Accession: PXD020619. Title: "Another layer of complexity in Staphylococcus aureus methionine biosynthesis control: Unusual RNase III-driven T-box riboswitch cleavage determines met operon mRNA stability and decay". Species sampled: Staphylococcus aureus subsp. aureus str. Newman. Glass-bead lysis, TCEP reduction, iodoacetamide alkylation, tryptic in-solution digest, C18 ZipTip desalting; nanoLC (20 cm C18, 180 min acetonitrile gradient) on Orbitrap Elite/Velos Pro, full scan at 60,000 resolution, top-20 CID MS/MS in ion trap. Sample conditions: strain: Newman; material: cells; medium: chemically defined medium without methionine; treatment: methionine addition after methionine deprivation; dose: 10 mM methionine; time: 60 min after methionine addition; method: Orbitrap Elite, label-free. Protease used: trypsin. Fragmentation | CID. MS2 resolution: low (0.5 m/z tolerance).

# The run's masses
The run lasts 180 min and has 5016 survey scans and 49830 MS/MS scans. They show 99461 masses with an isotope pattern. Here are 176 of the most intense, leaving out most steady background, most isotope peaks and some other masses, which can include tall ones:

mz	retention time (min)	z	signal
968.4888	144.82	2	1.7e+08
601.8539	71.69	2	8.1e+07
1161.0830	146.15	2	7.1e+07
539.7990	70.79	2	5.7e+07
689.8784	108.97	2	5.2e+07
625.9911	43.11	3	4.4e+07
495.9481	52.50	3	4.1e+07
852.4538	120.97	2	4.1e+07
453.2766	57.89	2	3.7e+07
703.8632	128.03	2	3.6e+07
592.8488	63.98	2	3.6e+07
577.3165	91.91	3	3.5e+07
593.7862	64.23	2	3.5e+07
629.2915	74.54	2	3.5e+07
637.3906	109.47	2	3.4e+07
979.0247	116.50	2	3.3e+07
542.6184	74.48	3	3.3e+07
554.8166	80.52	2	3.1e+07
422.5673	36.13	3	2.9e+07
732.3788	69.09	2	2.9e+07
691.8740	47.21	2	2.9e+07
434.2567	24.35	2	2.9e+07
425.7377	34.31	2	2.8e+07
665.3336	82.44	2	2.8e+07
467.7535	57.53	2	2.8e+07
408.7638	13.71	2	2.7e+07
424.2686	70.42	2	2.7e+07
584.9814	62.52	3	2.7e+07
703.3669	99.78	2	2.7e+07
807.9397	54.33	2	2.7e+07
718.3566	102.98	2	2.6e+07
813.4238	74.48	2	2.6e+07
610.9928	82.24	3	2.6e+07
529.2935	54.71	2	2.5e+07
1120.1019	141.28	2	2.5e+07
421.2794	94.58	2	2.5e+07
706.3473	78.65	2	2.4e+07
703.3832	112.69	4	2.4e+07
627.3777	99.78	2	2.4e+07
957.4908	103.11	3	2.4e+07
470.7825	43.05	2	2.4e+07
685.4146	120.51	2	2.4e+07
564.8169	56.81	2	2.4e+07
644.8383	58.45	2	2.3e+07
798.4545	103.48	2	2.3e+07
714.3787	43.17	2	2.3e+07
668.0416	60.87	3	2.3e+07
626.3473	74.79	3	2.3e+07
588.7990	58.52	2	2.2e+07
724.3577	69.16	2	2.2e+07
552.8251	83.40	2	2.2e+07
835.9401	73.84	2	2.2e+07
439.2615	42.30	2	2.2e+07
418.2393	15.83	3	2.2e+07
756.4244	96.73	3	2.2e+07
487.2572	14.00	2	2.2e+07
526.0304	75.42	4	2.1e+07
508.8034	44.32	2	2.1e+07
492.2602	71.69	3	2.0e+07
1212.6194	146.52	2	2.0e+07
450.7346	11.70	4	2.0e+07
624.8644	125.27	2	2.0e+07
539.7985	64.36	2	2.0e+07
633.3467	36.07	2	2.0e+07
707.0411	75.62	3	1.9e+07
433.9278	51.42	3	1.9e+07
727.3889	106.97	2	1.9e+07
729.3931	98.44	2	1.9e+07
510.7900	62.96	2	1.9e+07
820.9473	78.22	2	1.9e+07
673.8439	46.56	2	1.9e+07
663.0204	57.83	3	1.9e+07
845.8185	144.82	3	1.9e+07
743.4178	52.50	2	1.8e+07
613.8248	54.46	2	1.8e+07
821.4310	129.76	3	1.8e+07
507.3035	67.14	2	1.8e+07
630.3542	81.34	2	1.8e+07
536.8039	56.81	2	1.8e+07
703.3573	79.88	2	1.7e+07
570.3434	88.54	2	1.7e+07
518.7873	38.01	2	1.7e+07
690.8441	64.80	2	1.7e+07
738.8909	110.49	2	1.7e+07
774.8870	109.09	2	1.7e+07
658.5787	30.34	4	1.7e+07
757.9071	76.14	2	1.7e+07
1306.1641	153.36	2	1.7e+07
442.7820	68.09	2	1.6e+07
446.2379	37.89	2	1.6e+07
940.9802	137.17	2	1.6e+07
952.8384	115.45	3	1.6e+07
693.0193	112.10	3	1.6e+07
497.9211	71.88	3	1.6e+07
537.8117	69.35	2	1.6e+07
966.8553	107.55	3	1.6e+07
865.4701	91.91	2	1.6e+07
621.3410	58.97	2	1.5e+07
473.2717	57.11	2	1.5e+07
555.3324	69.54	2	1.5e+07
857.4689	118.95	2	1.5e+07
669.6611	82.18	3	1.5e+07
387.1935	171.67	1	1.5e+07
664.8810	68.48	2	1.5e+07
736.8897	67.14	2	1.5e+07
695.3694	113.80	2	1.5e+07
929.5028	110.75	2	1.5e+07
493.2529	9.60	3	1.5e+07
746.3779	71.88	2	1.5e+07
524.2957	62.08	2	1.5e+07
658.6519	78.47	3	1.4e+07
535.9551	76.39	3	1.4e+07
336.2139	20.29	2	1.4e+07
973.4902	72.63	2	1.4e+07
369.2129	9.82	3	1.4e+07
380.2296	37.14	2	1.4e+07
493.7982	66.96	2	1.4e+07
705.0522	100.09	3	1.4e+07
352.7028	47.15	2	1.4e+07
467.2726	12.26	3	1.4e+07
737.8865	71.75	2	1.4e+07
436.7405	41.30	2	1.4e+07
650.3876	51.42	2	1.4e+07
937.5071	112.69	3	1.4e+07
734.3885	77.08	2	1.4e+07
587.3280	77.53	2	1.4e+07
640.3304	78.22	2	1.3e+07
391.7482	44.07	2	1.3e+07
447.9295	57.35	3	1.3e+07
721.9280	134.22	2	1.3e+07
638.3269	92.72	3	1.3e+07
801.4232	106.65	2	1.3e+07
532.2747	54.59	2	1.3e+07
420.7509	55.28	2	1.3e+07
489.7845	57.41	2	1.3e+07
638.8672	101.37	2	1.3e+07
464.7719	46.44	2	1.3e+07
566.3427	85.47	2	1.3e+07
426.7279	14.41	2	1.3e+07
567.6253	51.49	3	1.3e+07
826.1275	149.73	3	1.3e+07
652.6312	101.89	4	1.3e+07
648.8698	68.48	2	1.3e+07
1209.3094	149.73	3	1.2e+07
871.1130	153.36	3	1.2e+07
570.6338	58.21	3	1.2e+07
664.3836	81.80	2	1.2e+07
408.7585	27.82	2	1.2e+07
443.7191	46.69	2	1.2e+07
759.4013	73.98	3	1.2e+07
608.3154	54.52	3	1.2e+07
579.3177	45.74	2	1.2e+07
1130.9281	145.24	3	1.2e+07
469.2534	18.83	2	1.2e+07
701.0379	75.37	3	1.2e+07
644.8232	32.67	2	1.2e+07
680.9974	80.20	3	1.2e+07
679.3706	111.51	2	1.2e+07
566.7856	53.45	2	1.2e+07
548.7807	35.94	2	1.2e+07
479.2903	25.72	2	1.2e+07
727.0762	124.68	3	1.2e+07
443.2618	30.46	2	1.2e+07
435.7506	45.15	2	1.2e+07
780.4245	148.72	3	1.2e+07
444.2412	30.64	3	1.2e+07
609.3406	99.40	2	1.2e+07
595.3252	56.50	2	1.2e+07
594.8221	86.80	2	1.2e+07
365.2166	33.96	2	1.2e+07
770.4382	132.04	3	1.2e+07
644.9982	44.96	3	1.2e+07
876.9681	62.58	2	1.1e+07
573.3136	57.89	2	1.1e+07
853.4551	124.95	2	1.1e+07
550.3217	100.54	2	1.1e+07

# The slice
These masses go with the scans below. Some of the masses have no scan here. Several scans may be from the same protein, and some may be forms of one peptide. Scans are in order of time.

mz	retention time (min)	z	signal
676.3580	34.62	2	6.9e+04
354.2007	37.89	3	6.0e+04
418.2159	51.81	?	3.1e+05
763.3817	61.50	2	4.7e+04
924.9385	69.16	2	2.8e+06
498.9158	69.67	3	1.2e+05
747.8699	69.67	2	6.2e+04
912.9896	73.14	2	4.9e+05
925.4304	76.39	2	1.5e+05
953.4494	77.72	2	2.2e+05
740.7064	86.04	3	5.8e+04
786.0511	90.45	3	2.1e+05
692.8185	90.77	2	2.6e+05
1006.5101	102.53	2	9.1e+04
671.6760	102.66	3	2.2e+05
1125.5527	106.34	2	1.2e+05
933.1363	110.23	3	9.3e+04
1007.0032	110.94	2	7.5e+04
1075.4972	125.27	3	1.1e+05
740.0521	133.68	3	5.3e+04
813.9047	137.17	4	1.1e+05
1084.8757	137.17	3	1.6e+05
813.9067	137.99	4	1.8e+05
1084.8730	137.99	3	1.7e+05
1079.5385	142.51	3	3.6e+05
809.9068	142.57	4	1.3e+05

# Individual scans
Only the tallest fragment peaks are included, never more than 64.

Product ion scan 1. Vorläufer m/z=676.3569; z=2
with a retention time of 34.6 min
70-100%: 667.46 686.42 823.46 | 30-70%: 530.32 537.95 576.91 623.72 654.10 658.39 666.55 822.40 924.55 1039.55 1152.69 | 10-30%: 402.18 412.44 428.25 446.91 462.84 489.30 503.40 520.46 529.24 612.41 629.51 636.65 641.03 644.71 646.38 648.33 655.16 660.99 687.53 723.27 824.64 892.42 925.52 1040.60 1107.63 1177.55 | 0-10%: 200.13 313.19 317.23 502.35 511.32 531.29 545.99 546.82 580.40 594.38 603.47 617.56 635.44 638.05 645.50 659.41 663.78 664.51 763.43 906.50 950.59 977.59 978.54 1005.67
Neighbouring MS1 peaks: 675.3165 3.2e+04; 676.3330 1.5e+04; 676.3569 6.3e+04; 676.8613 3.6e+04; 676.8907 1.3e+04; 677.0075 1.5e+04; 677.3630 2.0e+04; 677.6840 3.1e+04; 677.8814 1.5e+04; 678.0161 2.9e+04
Interpreted peaks:
m/z 200.13: b2+
m/z 313.19: b3+
m/z 402.18: y4+
m/z 412.44: y9++
m/z 428.25: b4+
m/z 462.84: y10++
m/z 520.46: y11++
m/z 529.24: b5+
m/z 530.32: y6+
m/z 531.29: y6+ 13C
m/z 576.91: y12++
m/z 580.40: b13-H2O++
m/z 612.41: y7-NH3+ or y13++
m/z 629.51: y7+
m/z 648.33: b6-H2O+
m/z 667.46: p-H2O++
m/z 686.42: y8+
m/z 687.53: y8+ 13C
m/z 723.27: b7+
m/z 822.40: b8+
m/z 823.46: y9+
m/z 824.64: y9+ 13C
m/z 906.50: y10-H2O+
m/z 924.55: y10+
m/z 925.52: y10+ 13C
m/z 950.59: b10+
m/z 1039.55: y11+
m/z 1040.60: y11+ 13C
m/z 1152.69: y12+
m/z 1177.55: b13+
Best candidate: (+57.02)-AAIDTHGVGAGAVR (likely)
Source protein: Putative pyridoxal phosphate-dependent acyltransferase (SAV0550, P60121), if the peptide is right

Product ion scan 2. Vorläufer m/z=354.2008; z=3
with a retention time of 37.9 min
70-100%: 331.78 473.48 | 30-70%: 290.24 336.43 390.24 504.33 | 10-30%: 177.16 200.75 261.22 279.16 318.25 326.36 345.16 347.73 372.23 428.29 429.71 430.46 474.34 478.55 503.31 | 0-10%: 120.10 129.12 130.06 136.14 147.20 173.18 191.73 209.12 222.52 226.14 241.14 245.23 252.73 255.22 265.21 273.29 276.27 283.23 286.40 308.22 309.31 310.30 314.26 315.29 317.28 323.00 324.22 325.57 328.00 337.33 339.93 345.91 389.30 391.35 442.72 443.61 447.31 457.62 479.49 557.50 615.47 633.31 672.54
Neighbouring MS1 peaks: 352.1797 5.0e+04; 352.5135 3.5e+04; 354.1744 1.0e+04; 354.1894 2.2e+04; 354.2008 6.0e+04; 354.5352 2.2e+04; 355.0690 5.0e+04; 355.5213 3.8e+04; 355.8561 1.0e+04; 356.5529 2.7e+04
Interpreted peaks:
m/z 147.20: y1+
m/z 252.73: y4++
m/z 276.27: y2+
m/z 279.16: b5++
m/z 308.22: y5-H2O++
m/z 317.28: y5++
m/z 336.43: b6++
m/z 372.23: y3-NH3+
m/z 389.30: y3+
m/z 428.29: b4+
m/z 504.33: y4+
m/z 633.31: y5+
Best candidate: KVSIEDLEK (confident)
Source protein: Uncharacterized protein (NWMN_0976, A0A0H3KFQ9)

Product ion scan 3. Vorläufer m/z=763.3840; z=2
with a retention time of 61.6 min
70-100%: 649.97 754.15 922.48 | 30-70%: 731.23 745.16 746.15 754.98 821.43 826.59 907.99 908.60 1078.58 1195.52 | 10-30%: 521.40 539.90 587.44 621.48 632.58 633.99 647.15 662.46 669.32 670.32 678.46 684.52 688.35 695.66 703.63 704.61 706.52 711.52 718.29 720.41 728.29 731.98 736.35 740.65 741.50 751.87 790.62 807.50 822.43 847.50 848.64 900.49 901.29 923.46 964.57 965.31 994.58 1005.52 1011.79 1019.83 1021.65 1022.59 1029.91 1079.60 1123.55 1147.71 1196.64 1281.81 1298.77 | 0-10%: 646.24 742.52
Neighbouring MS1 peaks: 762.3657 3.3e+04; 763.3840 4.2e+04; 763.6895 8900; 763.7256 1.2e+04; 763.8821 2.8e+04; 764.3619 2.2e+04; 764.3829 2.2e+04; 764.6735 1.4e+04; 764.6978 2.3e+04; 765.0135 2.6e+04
Interpreted peaks:
m/z 521.40: y5+
m/z 539.90: y10++
m/z 621.48: y11++
m/z 649.97: y12++
m/z 684.52: y6+
m/z 688.35: b7-NH3+
m/z 706.52: y13++
m/z 754.15: p-H2O++
m/z 821.43: y7+
m/z 822.43: y7+ 13C
m/z 922.48: y8+
m/z 923.46: y8+ 13C
m/z 1005.52: b9+
m/z 1021.65: y9+
m/z 1022.59: y9+ 13C
m/z 1078.58: y10+
m/z 1079.60: y10+ 13C
m/z 1147.71: b11+
m/z 1298.77: y12+
Best candidate: NLGYGVTHYAAFGR (confident)
Source protein: UPF0316 protein NWMN_1849 (NWMN_1849, A6QID9)

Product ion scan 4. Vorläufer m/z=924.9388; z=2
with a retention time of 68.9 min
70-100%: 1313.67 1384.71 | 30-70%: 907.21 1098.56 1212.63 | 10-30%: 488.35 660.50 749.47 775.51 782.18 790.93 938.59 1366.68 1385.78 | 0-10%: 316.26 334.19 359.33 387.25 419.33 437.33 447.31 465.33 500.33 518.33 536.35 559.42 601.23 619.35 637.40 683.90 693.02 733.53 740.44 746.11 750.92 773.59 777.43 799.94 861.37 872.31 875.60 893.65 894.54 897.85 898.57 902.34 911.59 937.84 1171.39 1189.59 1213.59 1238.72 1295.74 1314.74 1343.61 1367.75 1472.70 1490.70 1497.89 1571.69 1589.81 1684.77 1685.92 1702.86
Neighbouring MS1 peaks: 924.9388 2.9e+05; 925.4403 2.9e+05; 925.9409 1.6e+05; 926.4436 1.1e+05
Interpreted peaks:
m/z 334.19: b3-H2O+
m/z 359.33: y3+
m/z 437.33: a4+
m/z 447.31: b4-H2O+
m/z 465.33: b4+
m/z 488.35: y4+
m/z 518.33: b5-H2O+
m/z 536.35: b5+
m/z 559.42: y5+
m/z 619.35: b6-H2O+
m/z 637.40: b6+
m/z 660.50: y6+
m/z 683.90: y12-H2O++
m/z 693.02: y12++
m/z 733.53: b7-H2O+
m/z 740.44: y13-H2O++
m/z 749.47: y13++
m/z 775.51: y7+
m/z 790.93: y14-H2O++
m/z 799.94: y14++
m/z 911.59: b8+
m/z 938.59: y8+
m/z 1098.56: y9+
m/z 1189.59: b10+
m/z 1212.63: y10+
m/z 1213.59: y10+ 13C
m/z 1295.74: y11-H2O+
m/z 1313.67: y11+
m/z 1314.74: y11+ 13C
m/z 1343.61: b12-H2O+
m/z 1366.68: y12-H2O+
m/z 1384.71: y12+
m/z 1385.78: y12+ 13C
m/z 1472.70: b13-H2O+
m/z 1490.70: b13+
m/z 1497.89: y13+
m/z 1571.69: b14-H2O+
m/z 1589.81: b14+
m/z 1684.77: b15-H2O+
m/z 1702.86: b15+
Best candidate: YSTIATNC(+57.02)YDTAEVIK (confident)
Source protein: Uncharacterized protein (NWMN_1196, A0A0H3KG60)

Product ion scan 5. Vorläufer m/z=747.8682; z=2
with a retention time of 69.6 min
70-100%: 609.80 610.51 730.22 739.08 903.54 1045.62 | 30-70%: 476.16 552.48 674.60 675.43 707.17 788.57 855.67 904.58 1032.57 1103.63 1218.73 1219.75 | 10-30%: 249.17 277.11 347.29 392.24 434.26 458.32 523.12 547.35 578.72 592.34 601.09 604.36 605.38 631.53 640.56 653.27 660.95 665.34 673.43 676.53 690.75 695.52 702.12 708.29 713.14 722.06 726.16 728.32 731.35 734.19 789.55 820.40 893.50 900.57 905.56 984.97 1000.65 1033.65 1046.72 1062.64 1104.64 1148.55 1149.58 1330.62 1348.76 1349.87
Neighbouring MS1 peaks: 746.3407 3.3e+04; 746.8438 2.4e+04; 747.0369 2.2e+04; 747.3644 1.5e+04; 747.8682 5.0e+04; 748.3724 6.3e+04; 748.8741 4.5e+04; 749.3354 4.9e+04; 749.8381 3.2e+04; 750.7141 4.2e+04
Interpreted peaks:
m/z 249.17: a2+
m/z 277.11: b2+
m/z 347.29: y3+
m/z 392.24: b3+
m/z 458.32: y4-H2O+
m/z 476.16: y4+
m/z 552.48: y10++
m/z 592.34: b5+
m/z 604.36: y5+
m/z 605.38: y5+ 13C
m/z 609.80: y11++
m/z 674.60: y12++
m/z 675.43: y6+
m/z 676.53: y6+ 13C
m/z 707.17: b6+
m/z 708.29: b6+ 13C
m/z 739.08: p-H2O++
m/z 788.57: y7+
m/z 789.55: y7+ 13C
m/z 820.40: b7+
m/z 903.54: y8+
m/z 904.58: y8+ 13C
m/z 1032.57: y9+
m/z 1033.65: y9+ 13C
m/z 1103.63: y10+
m/z 1104.64: y10+ 13C
m/z 1148.55: b10+
m/z 1149.58: b10+ 13C
m/z 1218.73: y11+
m/z 1219.75: y11+ 13C
m/z 1330.62: b12-H2O+ or y12-NH3+
m/z 1348.76: b12+
m/z 1349.87: b12+ 13C
Best candidate: FEDAEDIAKESLK (confident)
Source protein: Uncharacterized protein (NWMN_1196, A0A0H3KG60)

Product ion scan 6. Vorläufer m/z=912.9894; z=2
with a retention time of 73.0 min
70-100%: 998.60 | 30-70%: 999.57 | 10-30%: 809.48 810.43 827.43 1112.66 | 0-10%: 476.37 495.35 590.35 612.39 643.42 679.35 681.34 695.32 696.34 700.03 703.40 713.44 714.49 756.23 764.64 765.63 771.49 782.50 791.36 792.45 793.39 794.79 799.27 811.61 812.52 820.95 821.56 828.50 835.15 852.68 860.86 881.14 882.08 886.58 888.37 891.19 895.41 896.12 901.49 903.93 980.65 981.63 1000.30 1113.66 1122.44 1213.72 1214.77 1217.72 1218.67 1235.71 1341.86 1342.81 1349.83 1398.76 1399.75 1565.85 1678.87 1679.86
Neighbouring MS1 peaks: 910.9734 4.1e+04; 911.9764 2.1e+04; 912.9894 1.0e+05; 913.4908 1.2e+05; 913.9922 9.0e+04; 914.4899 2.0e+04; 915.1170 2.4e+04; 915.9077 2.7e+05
Interpreted peaks:
m/z 476.37: y4+
m/z 590.35: y5+
m/z 612.39: b6+
m/z 695.32: b7-H2O+
m/z 703.40: y6+
m/z 713.44: b7+
m/z 764.64: y14++
m/z 809.48: b8-H2O+
m/z 810.43: b8-NH3+
m/z 811.61: b8-NH3+ 13C
m/z 820.95: y15++
m/z 827.43: b8+
m/z 828.50: b8+ 13C
m/z 901.49: y8+
m/z 981.63: y9-NH3+
m/z 998.60: y9+
m/z 999.57: y9+ 13C
m/z 1112.66: y10+
m/z 1113.66: y10+ 13C
m/z 1213.72: y11+
m/z 1214.77: y11+ 13C
m/z 1217.72: b12-H2O+
m/z 1235.71: b12+
m/z 1341.86: y12+
m/z 1342.81: y12+ 13C
m/z 1349.83: b13+
m/z 1398.76: y13+
m/z 1399.75: y13+ 13C
m/z 1565.85: b15+
m/z 1678.87: b16+
m/z 1679.86: b16+ 13C
Best candidate: AILEGQTNPPTLNSEIK (confident)
Source protein: Uncharacterized protein (NWMN_0976, A0A0H3KFQ9)

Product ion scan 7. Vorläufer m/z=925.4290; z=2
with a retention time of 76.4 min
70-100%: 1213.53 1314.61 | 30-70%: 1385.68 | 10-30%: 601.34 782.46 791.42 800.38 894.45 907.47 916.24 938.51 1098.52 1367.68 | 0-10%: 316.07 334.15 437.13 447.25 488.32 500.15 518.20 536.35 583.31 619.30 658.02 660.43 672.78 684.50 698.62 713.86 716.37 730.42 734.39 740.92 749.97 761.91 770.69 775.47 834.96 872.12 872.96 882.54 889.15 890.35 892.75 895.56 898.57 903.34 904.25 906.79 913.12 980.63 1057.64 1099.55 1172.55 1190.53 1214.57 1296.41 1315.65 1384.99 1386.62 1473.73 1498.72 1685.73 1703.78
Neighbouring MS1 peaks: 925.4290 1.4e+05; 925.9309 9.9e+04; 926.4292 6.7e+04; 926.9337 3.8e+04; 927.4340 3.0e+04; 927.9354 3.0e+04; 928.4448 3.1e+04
Relative to scan 4, the neutral mass is about 0.98 Da heavier. Shared peaks include scan 4's b5+, y4+, y6+, y7+, y8+, y9+, y13++ and y14++.
Interpreted peaks:
m/z 334.15: b3-H2O+
m/z 447.25: b4-H2O+
m/z 488.32: y4+
m/z 518.20: b5-H2O+
m/z 536.35: b5+
m/z 619.30: b6-H2O+
m/z 658.02: y11++
m/z 660.43: y6+
m/z 734.39: b7-H2O+
m/z 740.92: y13-H2O++
m/z 749.97: y13++
m/z 775.47: y7+
m/z 791.42: y14-H2O++
m/z 800.38: y14++
m/z 834.96: y15-H2O++
m/z 894.45: b8-H2O+
m/z 895.56: b8-H2O+ 13C
m/z 916.24: p-H2O++
m/z 938.51: y8+
m/z 1098.52: y9+
m/z 1099.55: y9+ 13C
m/z 1172.55: b10-H2O+
m/z 1190.53: b10+
m/z 1213.53: y10+
m/z 1214.57: y10+ 13C
m/z 1314.61: y11+
m/z 1315.65: y11+ 13C
m/z 1367.68: y12-H2O+
m/z 1385.68: y12+
m/z 1386.62: y12+ 13C
m/z 1473.73: b13-H2O+
m/z 1498.72: y13+
m/z 1685.73: b15-H2O+
m/z 1703.78: b15+
Best candidate: YSTIATN(+0.98)C(+57.02)YDTAEVIK (confident)
Source protein: Uncharacterized protein (NWMN_1196, A0A0H3KG60)

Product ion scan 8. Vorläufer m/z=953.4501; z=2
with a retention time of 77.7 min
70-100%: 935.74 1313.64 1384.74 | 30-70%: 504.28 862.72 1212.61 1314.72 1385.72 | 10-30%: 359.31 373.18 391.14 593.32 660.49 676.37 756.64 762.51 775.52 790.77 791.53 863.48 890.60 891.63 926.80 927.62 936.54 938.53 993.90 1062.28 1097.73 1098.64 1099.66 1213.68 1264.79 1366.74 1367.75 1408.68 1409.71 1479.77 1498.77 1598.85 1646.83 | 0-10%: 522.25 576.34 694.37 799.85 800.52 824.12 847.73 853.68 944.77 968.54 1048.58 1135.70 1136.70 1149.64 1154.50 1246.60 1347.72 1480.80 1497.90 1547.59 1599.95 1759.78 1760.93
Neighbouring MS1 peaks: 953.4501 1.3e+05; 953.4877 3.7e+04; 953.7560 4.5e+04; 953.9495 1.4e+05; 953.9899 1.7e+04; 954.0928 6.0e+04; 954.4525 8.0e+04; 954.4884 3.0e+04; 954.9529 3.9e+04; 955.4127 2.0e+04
Against scan 4, this peptide measures about 57.02 Da heavier. Shared peaks include that scan's y7+, y8+, y9+, y10+, y11+, y12+, y13+ and y14++. Shifted by that mass: that scan's b4+ to 522.25, b5+ to 593.32, b6+ to 694.37, b8+ to 968.54, b10+ to 1246.60.
Interpreted peaks:
m/z 359.31: y3+
m/z 391.14: b3-H2O+
m/z 504.28: b4-H2O+
m/z 522.25: b4+
m/z 576.34: b5-NH3+
m/z 593.32: b5+
m/z 660.49: y6+
m/z 676.37: b6-H2O+
m/z 694.37: b6+
m/z 775.52: y7+
m/z 799.85: y14++
m/z 938.53: y8+
m/z 944.77: p-H2O++
m/z 968.54: b8+
m/z 1098.64: y9+
m/z 1099.66: y9+ 13C
m/z 1212.61: y10+
m/z 1213.68: y10+ 13C
m/z 1246.60: b10+
m/z 1313.64: y11+
m/z 1314.72: y11+ 13C
m/z 1347.72: b11+
m/z 1366.74: y12-H2O+
m/z 1367.75: y12-NH3+
m/z 1384.74: y12+
m/z 1385.72: y12+ 13C
m/z 1479.77: y13-H2O+
m/z 1480.80: y13-H2O+ 13C
m/z 1497.90: y13+
m/z 1498.77: y13+ 13C
m/z 1547.59: b13+
m/z 1598.85: y14+
m/z 1599.95: y14+ 13C
m/z 1646.83: b14+
m/z 1759.78: b15+
m/z 1760.93: b15+ 13C
Best candidate: (+57.02)-YSTIATNC(+57.02)YDTAEVIK (likely)
Source protein: Uncharacterized protein (NWMN_1196, A0A0H3KG60), if the peptide is right

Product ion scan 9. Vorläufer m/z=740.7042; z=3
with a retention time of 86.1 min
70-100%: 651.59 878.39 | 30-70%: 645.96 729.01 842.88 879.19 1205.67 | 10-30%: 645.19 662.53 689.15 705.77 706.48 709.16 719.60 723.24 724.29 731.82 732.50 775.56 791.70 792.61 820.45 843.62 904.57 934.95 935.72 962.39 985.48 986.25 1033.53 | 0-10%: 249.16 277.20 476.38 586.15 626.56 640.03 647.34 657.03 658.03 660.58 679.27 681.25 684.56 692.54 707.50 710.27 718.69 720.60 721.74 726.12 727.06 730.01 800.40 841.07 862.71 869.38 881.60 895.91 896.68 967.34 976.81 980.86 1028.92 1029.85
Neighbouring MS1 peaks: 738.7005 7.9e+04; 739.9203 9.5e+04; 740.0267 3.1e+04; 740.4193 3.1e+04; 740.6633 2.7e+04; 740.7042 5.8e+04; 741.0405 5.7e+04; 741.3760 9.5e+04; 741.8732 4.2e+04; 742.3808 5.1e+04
Against scan 7, this peptide measures about 370.25 Da heavier. Moved by the same mass, divided by the ion's charge: scan 7's y11++ to 842.88 (y14++ here), y13++ to 934.95 (y16++ here), y14++ to 985.48 (y17++ here).
Interpreted peaks:
m/z 586.15: y15+++
m/z 645.96: y11-H2O++ or b11++
m/z 792.61: y13++
m/z 842.88: y14++
m/z 878.39: y15++
m/z 934.95: y16++
m/z 980.86: b17++
m/z 985.48: y17++
Best candidate: YSTIATN(+0.98)C(+57.02)YDTAEVIKELK (possible); YSTIATNC(+57.02)YDTAEVIKELK via the M+1 peak (unlikely)
The 1 Da shift has two readings: isotope or deamidation.
Source protein: Uncharacterized protein (NWMN_1196, A0A0H3KG60), if the peptide is right

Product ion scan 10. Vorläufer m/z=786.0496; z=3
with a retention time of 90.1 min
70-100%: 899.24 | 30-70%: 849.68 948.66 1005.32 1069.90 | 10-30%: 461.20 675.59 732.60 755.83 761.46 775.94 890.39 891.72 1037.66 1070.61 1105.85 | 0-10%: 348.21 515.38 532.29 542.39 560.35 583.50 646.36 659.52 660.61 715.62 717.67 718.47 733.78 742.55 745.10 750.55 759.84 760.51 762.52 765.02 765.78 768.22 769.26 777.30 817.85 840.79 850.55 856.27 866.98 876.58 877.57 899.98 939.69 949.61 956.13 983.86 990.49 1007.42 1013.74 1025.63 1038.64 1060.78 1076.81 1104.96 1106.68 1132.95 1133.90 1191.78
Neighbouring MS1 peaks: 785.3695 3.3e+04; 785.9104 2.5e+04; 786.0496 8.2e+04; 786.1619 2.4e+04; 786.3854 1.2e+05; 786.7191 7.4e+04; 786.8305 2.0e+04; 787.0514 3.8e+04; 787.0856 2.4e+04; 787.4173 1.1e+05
Interpreted peaks:
m/z 348.21: b3+
m/z 461.20: b4+
m/z 542.39: b5-H2O+
m/z 560.35: b5+
m/z 583.50: y10++
m/z 646.36: y6+
m/z 659.52: b6+
m/z 675.59: y12++
m/z 732.60: y13++
m/z 761.46: y7+
m/z 762.52: y7+ 13C
m/z 775.94: y14++
m/z 849.68: y15++
m/z 890.39: y8+
m/z 891.72: b16++
m/z 899.24: y16++
m/z 948.66: y17++
m/z 956.13: b17++
m/z 990.49: b9-NH3+
m/z 1005.32: y18++
m/z 1007.42: b9+
m/z 1037.66: y9+
m/z 1038.64: y9+ 13C
m/z 1069.90: y19++ or b19++
m/z 1105.85: b20++
m/z 1191.78: b11+
Best candidate: FAELVVM(+15.99)SNPSKFEDAEDIAK (confident)
Source protein: Uncharacterized protein (NWMN_1196, A0A0H3KG60)

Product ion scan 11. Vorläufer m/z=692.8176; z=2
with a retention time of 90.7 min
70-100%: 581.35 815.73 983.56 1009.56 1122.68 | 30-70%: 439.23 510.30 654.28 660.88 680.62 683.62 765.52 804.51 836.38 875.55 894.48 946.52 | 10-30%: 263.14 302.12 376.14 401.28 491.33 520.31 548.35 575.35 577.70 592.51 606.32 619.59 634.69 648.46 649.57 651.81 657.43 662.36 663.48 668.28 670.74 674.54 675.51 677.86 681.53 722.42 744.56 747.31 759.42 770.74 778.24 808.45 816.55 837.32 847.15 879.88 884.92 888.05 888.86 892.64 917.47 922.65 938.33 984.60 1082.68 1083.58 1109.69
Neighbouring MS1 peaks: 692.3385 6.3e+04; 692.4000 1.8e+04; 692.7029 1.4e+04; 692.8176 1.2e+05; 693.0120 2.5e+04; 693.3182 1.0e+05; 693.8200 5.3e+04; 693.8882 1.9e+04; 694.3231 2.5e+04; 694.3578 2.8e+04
Interpreted peaks:
m/z 263.14: b2+
m/z 376.14: b3+
m/z 439.23: y3+
m/z 491.33: b4+
m/z 510.30: y4+
m/z 581.35: y5+
m/z 683.62: p-H2O++
m/z 765.52: y7+
m/z 804.51: b7+
m/z 875.55: b8+
m/z 894.48: y8+
m/z 946.52: b9+
m/z 1009.56: y9+
m/z 1109.69: b10+
m/z 1122.68: y10+
Best candidate: DM(+15.99)LDEAIAAYEK (confident)
Source protein: Putative pyridoxal phosphate-dependent acyltransferase (SAV0550, P60121)

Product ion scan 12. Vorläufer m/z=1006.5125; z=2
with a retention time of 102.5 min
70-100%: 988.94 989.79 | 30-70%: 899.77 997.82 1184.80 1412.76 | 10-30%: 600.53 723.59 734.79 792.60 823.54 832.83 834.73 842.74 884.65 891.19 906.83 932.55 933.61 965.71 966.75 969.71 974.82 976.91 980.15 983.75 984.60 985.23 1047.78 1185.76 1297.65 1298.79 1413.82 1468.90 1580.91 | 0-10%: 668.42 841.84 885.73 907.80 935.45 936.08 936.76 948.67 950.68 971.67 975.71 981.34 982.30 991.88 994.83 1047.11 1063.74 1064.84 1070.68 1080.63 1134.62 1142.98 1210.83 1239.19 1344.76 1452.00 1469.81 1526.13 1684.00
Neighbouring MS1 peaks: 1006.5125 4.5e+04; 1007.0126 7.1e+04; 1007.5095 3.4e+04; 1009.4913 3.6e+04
Interpreted peaks:
m/z 600.53: b6+
m/z 842.74: y15++
m/z 899.77: y16++
m/z 932.55: y8+
m/z 933.61: y8+ 13C
m/z 948.67: b9-NH3+
m/z 965.71: b9+
m/z 997.82: p-H2O++
m/z 1047.78: y9+
m/z 1063.74: b10-NH3+
m/z 1064.84: b10-NH3+ 13C
m/z 1080.63: b10+
m/z 1184.80: y10+
m/z 1185.76: y10+ 13C
m/z 1297.65: y11+
m/z 1298.79: y11+ 13C
m/z 1412.76: y12+
m/z 1413.82: y12+ 13C
m/z 1452.00: b13+
m/z 1526.13: y13+
m/z 1580.91: b14+
m/z 1684.00: y15+
Best candidate: TINGTLDLHDELEETLAK (confident)
Source protein: Putative pyridoxal phosphate-dependent acyltransferase (SAV0550, P60121)

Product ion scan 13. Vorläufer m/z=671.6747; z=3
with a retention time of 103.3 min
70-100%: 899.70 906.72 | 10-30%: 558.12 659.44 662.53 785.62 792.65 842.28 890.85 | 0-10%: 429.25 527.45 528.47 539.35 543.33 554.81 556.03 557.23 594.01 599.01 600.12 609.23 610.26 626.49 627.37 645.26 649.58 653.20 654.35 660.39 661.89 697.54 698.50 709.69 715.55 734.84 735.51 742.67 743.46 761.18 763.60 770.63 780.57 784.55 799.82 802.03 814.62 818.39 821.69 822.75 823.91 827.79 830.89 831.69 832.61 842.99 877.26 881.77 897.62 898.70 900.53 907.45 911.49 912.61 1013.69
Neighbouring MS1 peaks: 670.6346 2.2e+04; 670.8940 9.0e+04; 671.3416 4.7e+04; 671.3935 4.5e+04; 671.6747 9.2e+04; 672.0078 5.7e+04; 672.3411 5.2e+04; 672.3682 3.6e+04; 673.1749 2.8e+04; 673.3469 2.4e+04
Interpreted peaks: nothing assigned
Best candidate: unidentified

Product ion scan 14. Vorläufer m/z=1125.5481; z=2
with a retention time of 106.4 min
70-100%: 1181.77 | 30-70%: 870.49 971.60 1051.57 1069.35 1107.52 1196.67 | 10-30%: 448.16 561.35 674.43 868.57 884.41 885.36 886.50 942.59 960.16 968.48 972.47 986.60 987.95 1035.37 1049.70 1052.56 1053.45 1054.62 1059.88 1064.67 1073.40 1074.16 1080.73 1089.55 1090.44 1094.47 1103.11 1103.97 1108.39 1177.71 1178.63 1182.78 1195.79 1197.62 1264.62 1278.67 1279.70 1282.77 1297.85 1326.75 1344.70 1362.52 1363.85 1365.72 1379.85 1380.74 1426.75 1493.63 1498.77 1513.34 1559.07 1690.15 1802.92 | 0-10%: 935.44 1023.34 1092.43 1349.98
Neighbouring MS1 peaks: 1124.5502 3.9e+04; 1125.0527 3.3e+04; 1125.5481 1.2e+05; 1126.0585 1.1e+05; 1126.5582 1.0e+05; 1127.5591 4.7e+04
Interpreted peaks: nothing assigned
Best candidate: not identified

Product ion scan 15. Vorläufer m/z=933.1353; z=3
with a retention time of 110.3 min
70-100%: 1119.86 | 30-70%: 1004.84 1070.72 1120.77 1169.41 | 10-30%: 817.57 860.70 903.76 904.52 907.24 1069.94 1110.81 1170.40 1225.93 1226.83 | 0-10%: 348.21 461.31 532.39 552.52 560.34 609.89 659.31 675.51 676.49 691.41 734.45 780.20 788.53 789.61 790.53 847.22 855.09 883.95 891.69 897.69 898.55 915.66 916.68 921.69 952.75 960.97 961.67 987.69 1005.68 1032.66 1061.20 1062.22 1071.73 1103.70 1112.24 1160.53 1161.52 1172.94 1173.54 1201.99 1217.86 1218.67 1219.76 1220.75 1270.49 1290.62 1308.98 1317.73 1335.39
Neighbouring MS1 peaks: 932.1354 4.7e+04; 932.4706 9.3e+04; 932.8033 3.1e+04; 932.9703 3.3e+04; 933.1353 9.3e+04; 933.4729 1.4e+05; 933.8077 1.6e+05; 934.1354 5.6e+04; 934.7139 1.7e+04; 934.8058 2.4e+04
Compared with scan 5, the neutral mass is about 1302.66 Da heavier. The peaks in common include that scan's y6+, y7+, y8+, y9+, y10+, y11+ and y11++.
Interpreted peaks:
m/z 348.21: b3+
m/z 461.31: b4+
m/z 560.34: b5+
m/z 609.89: y11++
m/z 659.31: b6+
m/z 675.51: y6+
m/z 788.53: y7+
m/z 789.61: y7+ 13C
m/z 817.57: y22+++
m/z 860.70: y23+++
m/z 903.76: y8+
m/z 960.97: y17++
m/z 1004.84: y18++
m/z 1032.66: y9+
m/z 1062.22: b19++
m/z 1069.94: y19++
m/z 1103.70: y10+
m/z 1110.81: y20-H2O++
m/z 1119.86: y20++
m/z 1169.41: y21++
m/z 1218.67: y11+
m/z 1219.76: y11+ 13C
m/z 1225.93: y22++
m/z 1290.62: y23++
Best candidate: FAELVVMSNPSKFEDAEDIAKESLK (confident)
Source protein: Uncharacterized protein (NWMN_1196, A0A0H3KG60)

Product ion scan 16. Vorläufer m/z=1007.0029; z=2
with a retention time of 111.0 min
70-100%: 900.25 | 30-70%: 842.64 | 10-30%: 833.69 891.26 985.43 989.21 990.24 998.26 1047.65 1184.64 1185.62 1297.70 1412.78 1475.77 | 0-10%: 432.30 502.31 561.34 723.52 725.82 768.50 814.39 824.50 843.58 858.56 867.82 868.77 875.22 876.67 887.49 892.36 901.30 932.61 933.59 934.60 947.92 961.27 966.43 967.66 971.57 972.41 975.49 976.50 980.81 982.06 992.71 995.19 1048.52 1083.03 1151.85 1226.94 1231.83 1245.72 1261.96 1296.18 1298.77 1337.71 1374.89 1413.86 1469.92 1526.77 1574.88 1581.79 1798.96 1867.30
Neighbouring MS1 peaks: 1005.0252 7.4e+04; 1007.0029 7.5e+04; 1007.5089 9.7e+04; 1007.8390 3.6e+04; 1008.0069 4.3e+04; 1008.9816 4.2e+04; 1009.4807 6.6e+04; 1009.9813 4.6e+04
Relative to scan 12, this peptide measures about 0.98 Da heavier. Shared peaks include scan 12's y8+, y9+, y10+, y11+, y12+, y15++ and y16++.
Interpreted peaks:
m/z 432.30: y4+
m/z 561.34: y5+
m/z 814.39: y14++
m/z 833.69: y15-H2O++ or b15-NH3++
m/z 842.64: y15++
m/z 891.26: y16-H2O++
m/z 900.25: y16++
m/z 932.61: y8+
m/z 933.59: y8+ 13C
m/z 966.43: b9+
m/z 998.26: p-H2O++
m/z 1047.65: y9+
m/z 1048.52: y9+ 13C
m/z 1184.64: y10+
m/z 1185.62: y10+ 13C
m/z 1297.70: y11+
m/z 1298.77: y11+ 13C
m/z 1412.78: y12+
m/z 1413.86: y12+ 13C
m/z 1581.79: b14+
m/z 1798.96: y16+
Best candidate: TIN(+0.98)GTLDLHDELEETLAK (likely)
Source protein: Putative pyridoxal phosphate-dependent acyltransferase (SAV0550, P60121), if the peptide is right

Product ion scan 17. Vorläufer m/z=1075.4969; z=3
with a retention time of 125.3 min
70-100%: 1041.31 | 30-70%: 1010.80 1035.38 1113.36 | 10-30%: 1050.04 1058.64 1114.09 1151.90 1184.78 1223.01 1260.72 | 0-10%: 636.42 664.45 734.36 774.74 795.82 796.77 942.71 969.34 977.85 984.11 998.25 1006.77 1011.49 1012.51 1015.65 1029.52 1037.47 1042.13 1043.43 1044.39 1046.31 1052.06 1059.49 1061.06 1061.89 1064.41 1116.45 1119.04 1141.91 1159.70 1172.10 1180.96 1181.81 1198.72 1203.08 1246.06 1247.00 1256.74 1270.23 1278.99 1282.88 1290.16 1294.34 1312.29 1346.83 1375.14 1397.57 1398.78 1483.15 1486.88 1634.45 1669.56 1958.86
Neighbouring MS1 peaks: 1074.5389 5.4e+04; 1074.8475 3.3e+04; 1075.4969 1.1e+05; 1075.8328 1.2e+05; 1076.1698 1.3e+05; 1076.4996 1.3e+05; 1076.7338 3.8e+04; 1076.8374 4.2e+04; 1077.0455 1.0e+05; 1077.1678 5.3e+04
Interpreted peaks: nothing assigned
Best candidate: no reliable match

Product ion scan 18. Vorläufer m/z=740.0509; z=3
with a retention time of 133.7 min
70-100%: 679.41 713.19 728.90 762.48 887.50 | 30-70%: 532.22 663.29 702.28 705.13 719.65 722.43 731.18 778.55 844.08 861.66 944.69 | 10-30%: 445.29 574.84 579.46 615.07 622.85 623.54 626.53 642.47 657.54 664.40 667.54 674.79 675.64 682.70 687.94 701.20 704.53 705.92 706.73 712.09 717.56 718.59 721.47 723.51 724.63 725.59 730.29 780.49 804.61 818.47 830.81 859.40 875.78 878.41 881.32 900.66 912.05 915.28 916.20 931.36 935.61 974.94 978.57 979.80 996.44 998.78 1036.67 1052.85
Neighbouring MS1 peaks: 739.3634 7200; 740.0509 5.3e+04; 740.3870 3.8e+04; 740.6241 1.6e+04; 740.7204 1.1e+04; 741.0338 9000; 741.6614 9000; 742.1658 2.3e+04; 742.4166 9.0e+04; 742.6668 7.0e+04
Interpreted peaks:
m/z 445.29: y4+
m/z 532.22: y5+
m/z 622.85: b11++
m/z 663.29: y6+
m/z 664.40: y6+ 13C
m/z 679.41: b12++
m/z 728.90: b13++
m/z 762.48: y7+
m/z 778.55: b14++
m/z 844.08: b15++
m/z 861.66: y8+
m/z 887.50: b16++
m/z 944.69: b17++
m/z 1036.67: b19++
Best candidate: SINIDPEKFAELVVMSNPSK (probable)
Source protein: Uncharacterized protein (NWMN_1196, A0A0H3KG60)

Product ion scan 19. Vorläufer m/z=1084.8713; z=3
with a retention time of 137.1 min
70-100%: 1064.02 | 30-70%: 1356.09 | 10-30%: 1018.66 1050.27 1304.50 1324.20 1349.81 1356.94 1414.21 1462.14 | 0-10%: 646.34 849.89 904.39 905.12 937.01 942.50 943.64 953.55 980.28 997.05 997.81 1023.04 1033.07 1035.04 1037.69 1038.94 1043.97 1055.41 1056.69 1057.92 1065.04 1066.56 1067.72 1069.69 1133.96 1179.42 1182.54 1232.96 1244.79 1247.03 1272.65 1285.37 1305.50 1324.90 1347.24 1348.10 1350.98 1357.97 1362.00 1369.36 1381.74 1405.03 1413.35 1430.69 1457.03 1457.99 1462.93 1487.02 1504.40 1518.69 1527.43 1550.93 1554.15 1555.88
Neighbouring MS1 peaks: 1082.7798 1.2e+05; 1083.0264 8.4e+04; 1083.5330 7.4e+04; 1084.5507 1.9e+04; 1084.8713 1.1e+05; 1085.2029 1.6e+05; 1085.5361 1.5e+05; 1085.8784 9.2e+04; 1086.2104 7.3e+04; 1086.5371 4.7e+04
Relative to scan 10, this peptide measures about 896.47 Da heavier. Shared peaks include that scan's y6+ and y9+. Shifted by that mass: scan 10's b3+ to 1244.79 (b11+ here), b5+ to 1457.03 (b13+ here), b6+ to 1555.88 (b14+ here).
Interpreted peaks:
m/z 646.34: y6+
m/z 1018.66: y27+++
m/z 1037.69: y9+
m/z 1069.69: y19++
m/z 1244.79: b11+
m/z 1304.50: b23++
m/z 1349.81: y12+
m/z 1350.98: y12+ 13C
m/z 1356.09: y24++
m/z 1413.35: y25++
m/z 1457.03: b13+
m/z 1457.99: b13+ 13C
m/z 1462.14: b26++
m/z 1550.93: y14+
m/z 1555.88: b14+
Best candidate: SINIDPEKFAELVVM(+15.99)SNPSKFEDAEDIAK (confident)
Source protein: Uncharacterized protein (NWMN_1196, A0A0H3KG60)

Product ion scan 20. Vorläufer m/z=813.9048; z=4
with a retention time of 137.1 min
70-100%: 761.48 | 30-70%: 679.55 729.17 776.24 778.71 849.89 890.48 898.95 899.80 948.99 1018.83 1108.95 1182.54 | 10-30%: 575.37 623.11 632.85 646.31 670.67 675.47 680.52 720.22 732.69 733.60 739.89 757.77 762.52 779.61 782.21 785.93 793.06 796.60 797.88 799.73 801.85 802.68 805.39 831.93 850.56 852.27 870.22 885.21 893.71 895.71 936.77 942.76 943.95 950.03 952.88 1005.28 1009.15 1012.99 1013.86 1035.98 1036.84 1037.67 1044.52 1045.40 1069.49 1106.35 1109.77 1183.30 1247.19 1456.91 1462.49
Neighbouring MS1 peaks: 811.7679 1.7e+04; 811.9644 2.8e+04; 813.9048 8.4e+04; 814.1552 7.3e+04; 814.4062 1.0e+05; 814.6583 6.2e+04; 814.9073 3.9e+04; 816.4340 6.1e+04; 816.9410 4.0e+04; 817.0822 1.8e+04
Same neutral mass as scan 19, at another charge and at about the same time. Shared peaks include scan 19's b13+, y6+, y9+ and y19++.
Interpreted peaks:
m/z 575.37: y5+
m/z 623.11: b11++
m/z 632.85: y17+++
m/z 646.31: y6+
m/z 675.47: y12++
m/z 679.55: b12++
m/z 729.17: b13++
m/z 761.48: y7+
m/z 762.52: y7+ 13C
m/z 776.24: y14++
m/z 778.71: b14++
m/z 852.27: b15++
m/z 890.48: y8+
m/z 895.71: b16++
m/z 898.95: y16++
m/z 942.76: y25+++
m/z 952.88: b17++
m/z 1005.28: y18++
m/z 1037.67: y9+
m/z 1044.52: b9+ or b19++
m/z 1069.49: y19++
m/z 1108.95: b20++
m/z 1182.54: b21++
m/z 1456.91: b13+
Best candidate: SINIDPEKFAELVVM(+15.99)SNPSKFEDAEDIAK (confident)
Source protein: Uncharacterized protein (NWMN_1196, A0A0H3KG60)

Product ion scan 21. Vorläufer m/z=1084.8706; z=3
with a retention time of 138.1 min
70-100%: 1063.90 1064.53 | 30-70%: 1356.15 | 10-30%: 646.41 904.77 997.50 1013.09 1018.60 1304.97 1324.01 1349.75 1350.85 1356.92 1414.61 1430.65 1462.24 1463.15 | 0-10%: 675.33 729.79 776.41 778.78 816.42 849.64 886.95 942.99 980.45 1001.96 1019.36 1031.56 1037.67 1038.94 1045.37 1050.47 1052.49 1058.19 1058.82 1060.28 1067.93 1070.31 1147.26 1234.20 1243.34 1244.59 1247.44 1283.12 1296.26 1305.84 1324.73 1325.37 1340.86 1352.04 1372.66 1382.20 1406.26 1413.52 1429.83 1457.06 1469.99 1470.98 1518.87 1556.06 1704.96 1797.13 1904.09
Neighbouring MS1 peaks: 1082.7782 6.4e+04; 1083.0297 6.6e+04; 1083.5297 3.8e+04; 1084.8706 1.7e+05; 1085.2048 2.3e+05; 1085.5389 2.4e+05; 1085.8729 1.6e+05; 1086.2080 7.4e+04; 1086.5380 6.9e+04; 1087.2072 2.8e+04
The same neutral mass as scan 20, at another charge. Recurring here: that scan's b13+, b14++, y6+ and y9+.
Interpreted peaks:
m/z 646.41: y6+
m/z 778.78: b14++
m/z 849.64: y15++
m/z 1018.60: y27+++
m/z 1037.67: y9+
m/z 1244.59: b11+
m/z 1340.86: b12-NH3+
m/z 1349.75: y12+
m/z 1350.85: y12+ 13C
m/z 1356.15: y24++
m/z 1413.52: y25++
m/z 1457.06: b13+
m/z 1469.99: y26++
m/z 1556.06: b14+
m/z 1797.13: y16+
m/z 1904.09: b17+
Best candidate: SINIDPEKFAELVVM(+15.99)SNPSKFEDAEDIAK (probable)
Source protein: Uncharacterized protein (NWMN_1196, A0A0H3KG60)

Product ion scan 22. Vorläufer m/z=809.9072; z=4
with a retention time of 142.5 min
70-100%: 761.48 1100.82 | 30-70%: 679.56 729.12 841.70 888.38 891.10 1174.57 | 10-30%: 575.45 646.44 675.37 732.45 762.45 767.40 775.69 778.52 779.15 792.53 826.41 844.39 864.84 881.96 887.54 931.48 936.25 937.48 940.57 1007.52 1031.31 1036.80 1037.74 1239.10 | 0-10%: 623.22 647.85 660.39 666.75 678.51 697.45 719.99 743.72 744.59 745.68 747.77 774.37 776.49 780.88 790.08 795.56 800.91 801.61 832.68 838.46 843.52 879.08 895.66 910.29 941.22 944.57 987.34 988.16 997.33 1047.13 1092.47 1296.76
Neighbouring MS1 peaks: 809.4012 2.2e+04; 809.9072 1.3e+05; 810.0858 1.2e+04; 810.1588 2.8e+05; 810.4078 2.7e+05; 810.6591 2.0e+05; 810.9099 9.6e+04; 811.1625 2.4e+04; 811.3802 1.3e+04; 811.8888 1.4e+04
Compared with scan 21, this peptide measures about 15.99 Da lighter. The peaks in common include scan 21's b14++ and y6+. Moved by the same mass, divided by the ion's charge: that scan's y15++ to 841.70.
Interpreted peaks:
m/z 575.45: y5+
m/z 646.44: y6+
m/z 675.37: y12++
m/z 679.56: b12++
m/z 729.12: b13++
m/z 732.45: y13++
m/z 761.48: y7+
m/z 762.45: y7+ 13C
m/z 778.52: b14++
m/z 826.41: b22+++
m/z 841.70: y15++
m/z 844.39: b15++
m/z 887.54: b16++
m/z 888.38: b24+++
m/z 891.10: y16++
m/z 940.57: y17++
m/z 944.57: b17++
m/z 997.33: y18++
m/z 1036.80: b19++
m/z 1100.82: b20++
m/z 1174.57: b21++
m/z 1239.10: b22++
Best candidate: SINIDPEKFAELVVMSNPSKFEDAEDIAK (confident)
Source protein: Uncharacterized protein (NWMN_1196, A0A0H3KG60)

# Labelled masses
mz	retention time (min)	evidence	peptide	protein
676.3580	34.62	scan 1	(+57.02)-AAIDTHGVGAGAVR (uncertain)	SAV0550, if the peptide is right
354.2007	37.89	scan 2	KVSIEDLEK	Uncharacterized protein (A0A0H3KFQ9)
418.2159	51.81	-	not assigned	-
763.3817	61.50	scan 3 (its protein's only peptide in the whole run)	NLGYGVTHYAAFGR	NWMN_1849 (rests on one peptide)
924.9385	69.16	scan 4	YSTIATNC(+57.02)YDTAEVIK	Uncharacterized protein (A0A0H3KG60)
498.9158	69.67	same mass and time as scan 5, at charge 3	FEDAEDIAKESLK	Uncharacterized protein (A0A0H3KG60)
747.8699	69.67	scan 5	FEDAEDIAKESLK	Uncharacterized protein (A0A0H3KG60)
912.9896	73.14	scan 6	AILEGQTNPPTLNSEIK	Uncharacterized protein (A0A0H3KFQ9)
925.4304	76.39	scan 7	YSTIATN(+0.98)C(+57.02)YDTAEVIK	Uncharacterized protein (A0A0H3KG60)
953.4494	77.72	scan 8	(+57.02)-YSTIATNC(+57.02)YDTAEVIK (uncertain)	Uncharacterized protein (A0A0H3KG60), if the peptide is right
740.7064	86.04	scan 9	YSTIATN(+0.98)C(+57.02)YDTAEVIKELK (uncertain)	Uncharacterized protein (A0A0H3KG60), if the peptide is right
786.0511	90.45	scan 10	FAELVVM(+15.99)SNPSKFEDAEDIAK	Uncharacterized protein (A0A0H3KG60)
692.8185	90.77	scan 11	DM(+15.99)LDEAIAAYEK	SAV0550
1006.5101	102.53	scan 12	TINGTLDLHDELEETLAK	SAV0550
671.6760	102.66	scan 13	not assigned	-
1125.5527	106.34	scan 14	not assigned	-
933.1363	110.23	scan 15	FAELVVMSNPSKFEDAEDIAKESLK	Uncharacterized protein (A0A0H3KG60)
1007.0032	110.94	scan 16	TIN(+0.98)GTLDLHDELEETLAK (uncertain)	SAV0550, if the peptide is right
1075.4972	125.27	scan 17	not assigned	-
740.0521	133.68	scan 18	SINIDPEKFAELVVMSNPSK	Uncharacterized protein (A0A0H3KG60)
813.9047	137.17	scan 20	SINIDPEKFAELVVM(+15.99)SNPSKFEDAEDIAK	Uncharacterized protein (A0A0H3KG60)
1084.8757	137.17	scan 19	SINIDPEKFAELVVM(+15.99)SNPSKFEDAEDIAK	Uncharacterized protein (A0A0H3KG60)
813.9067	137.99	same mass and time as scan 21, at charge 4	SINIDPEKFAELVVM(+15.99)SNPSKFEDAEDIAK	Uncharacterized protein (A0A0H3KG60)
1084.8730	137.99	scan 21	SINIDPEKFAELVVM(+15.99)SNPSKFEDAEDIAK	Uncharacterized protein (A0A0H3KG60)
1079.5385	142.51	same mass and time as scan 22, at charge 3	SINIDPEKFAELVVMSNPSKFEDAEDIAK	Uncharacterized protein (A0A0H3KG60)
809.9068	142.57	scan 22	SINIDPEKFAELVVMSNPSKFEDAEDIAK	Uncharacterized protein (A0A0H3KG60)

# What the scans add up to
- Scans 2 and 6: 2 peptides of Uncharacterized protein (NWMN_0976, A0A0H3KFQ9). These scans cover residues 25-33 and 53-69 of its 160 residues.
- Scans 4, 5, 7, 10, 15, 18, 19, 20, 21 and 22: 6 peptides of Uncharacterized protein (NWMN_1196, A0A0H3KG60). These scans cover residues 2-34 and 46-61 of its 71 residues. Scans 8 and 9 may belong here too.
- Scans 11 and 12: 2 peptides of Putative pyridoxal phosphate-dependent acyltransferase (SAV0550, P60121). These scans cover residues 80-97 and 376-387 of its 395 residues. Scans 1 and 16 may belong here too.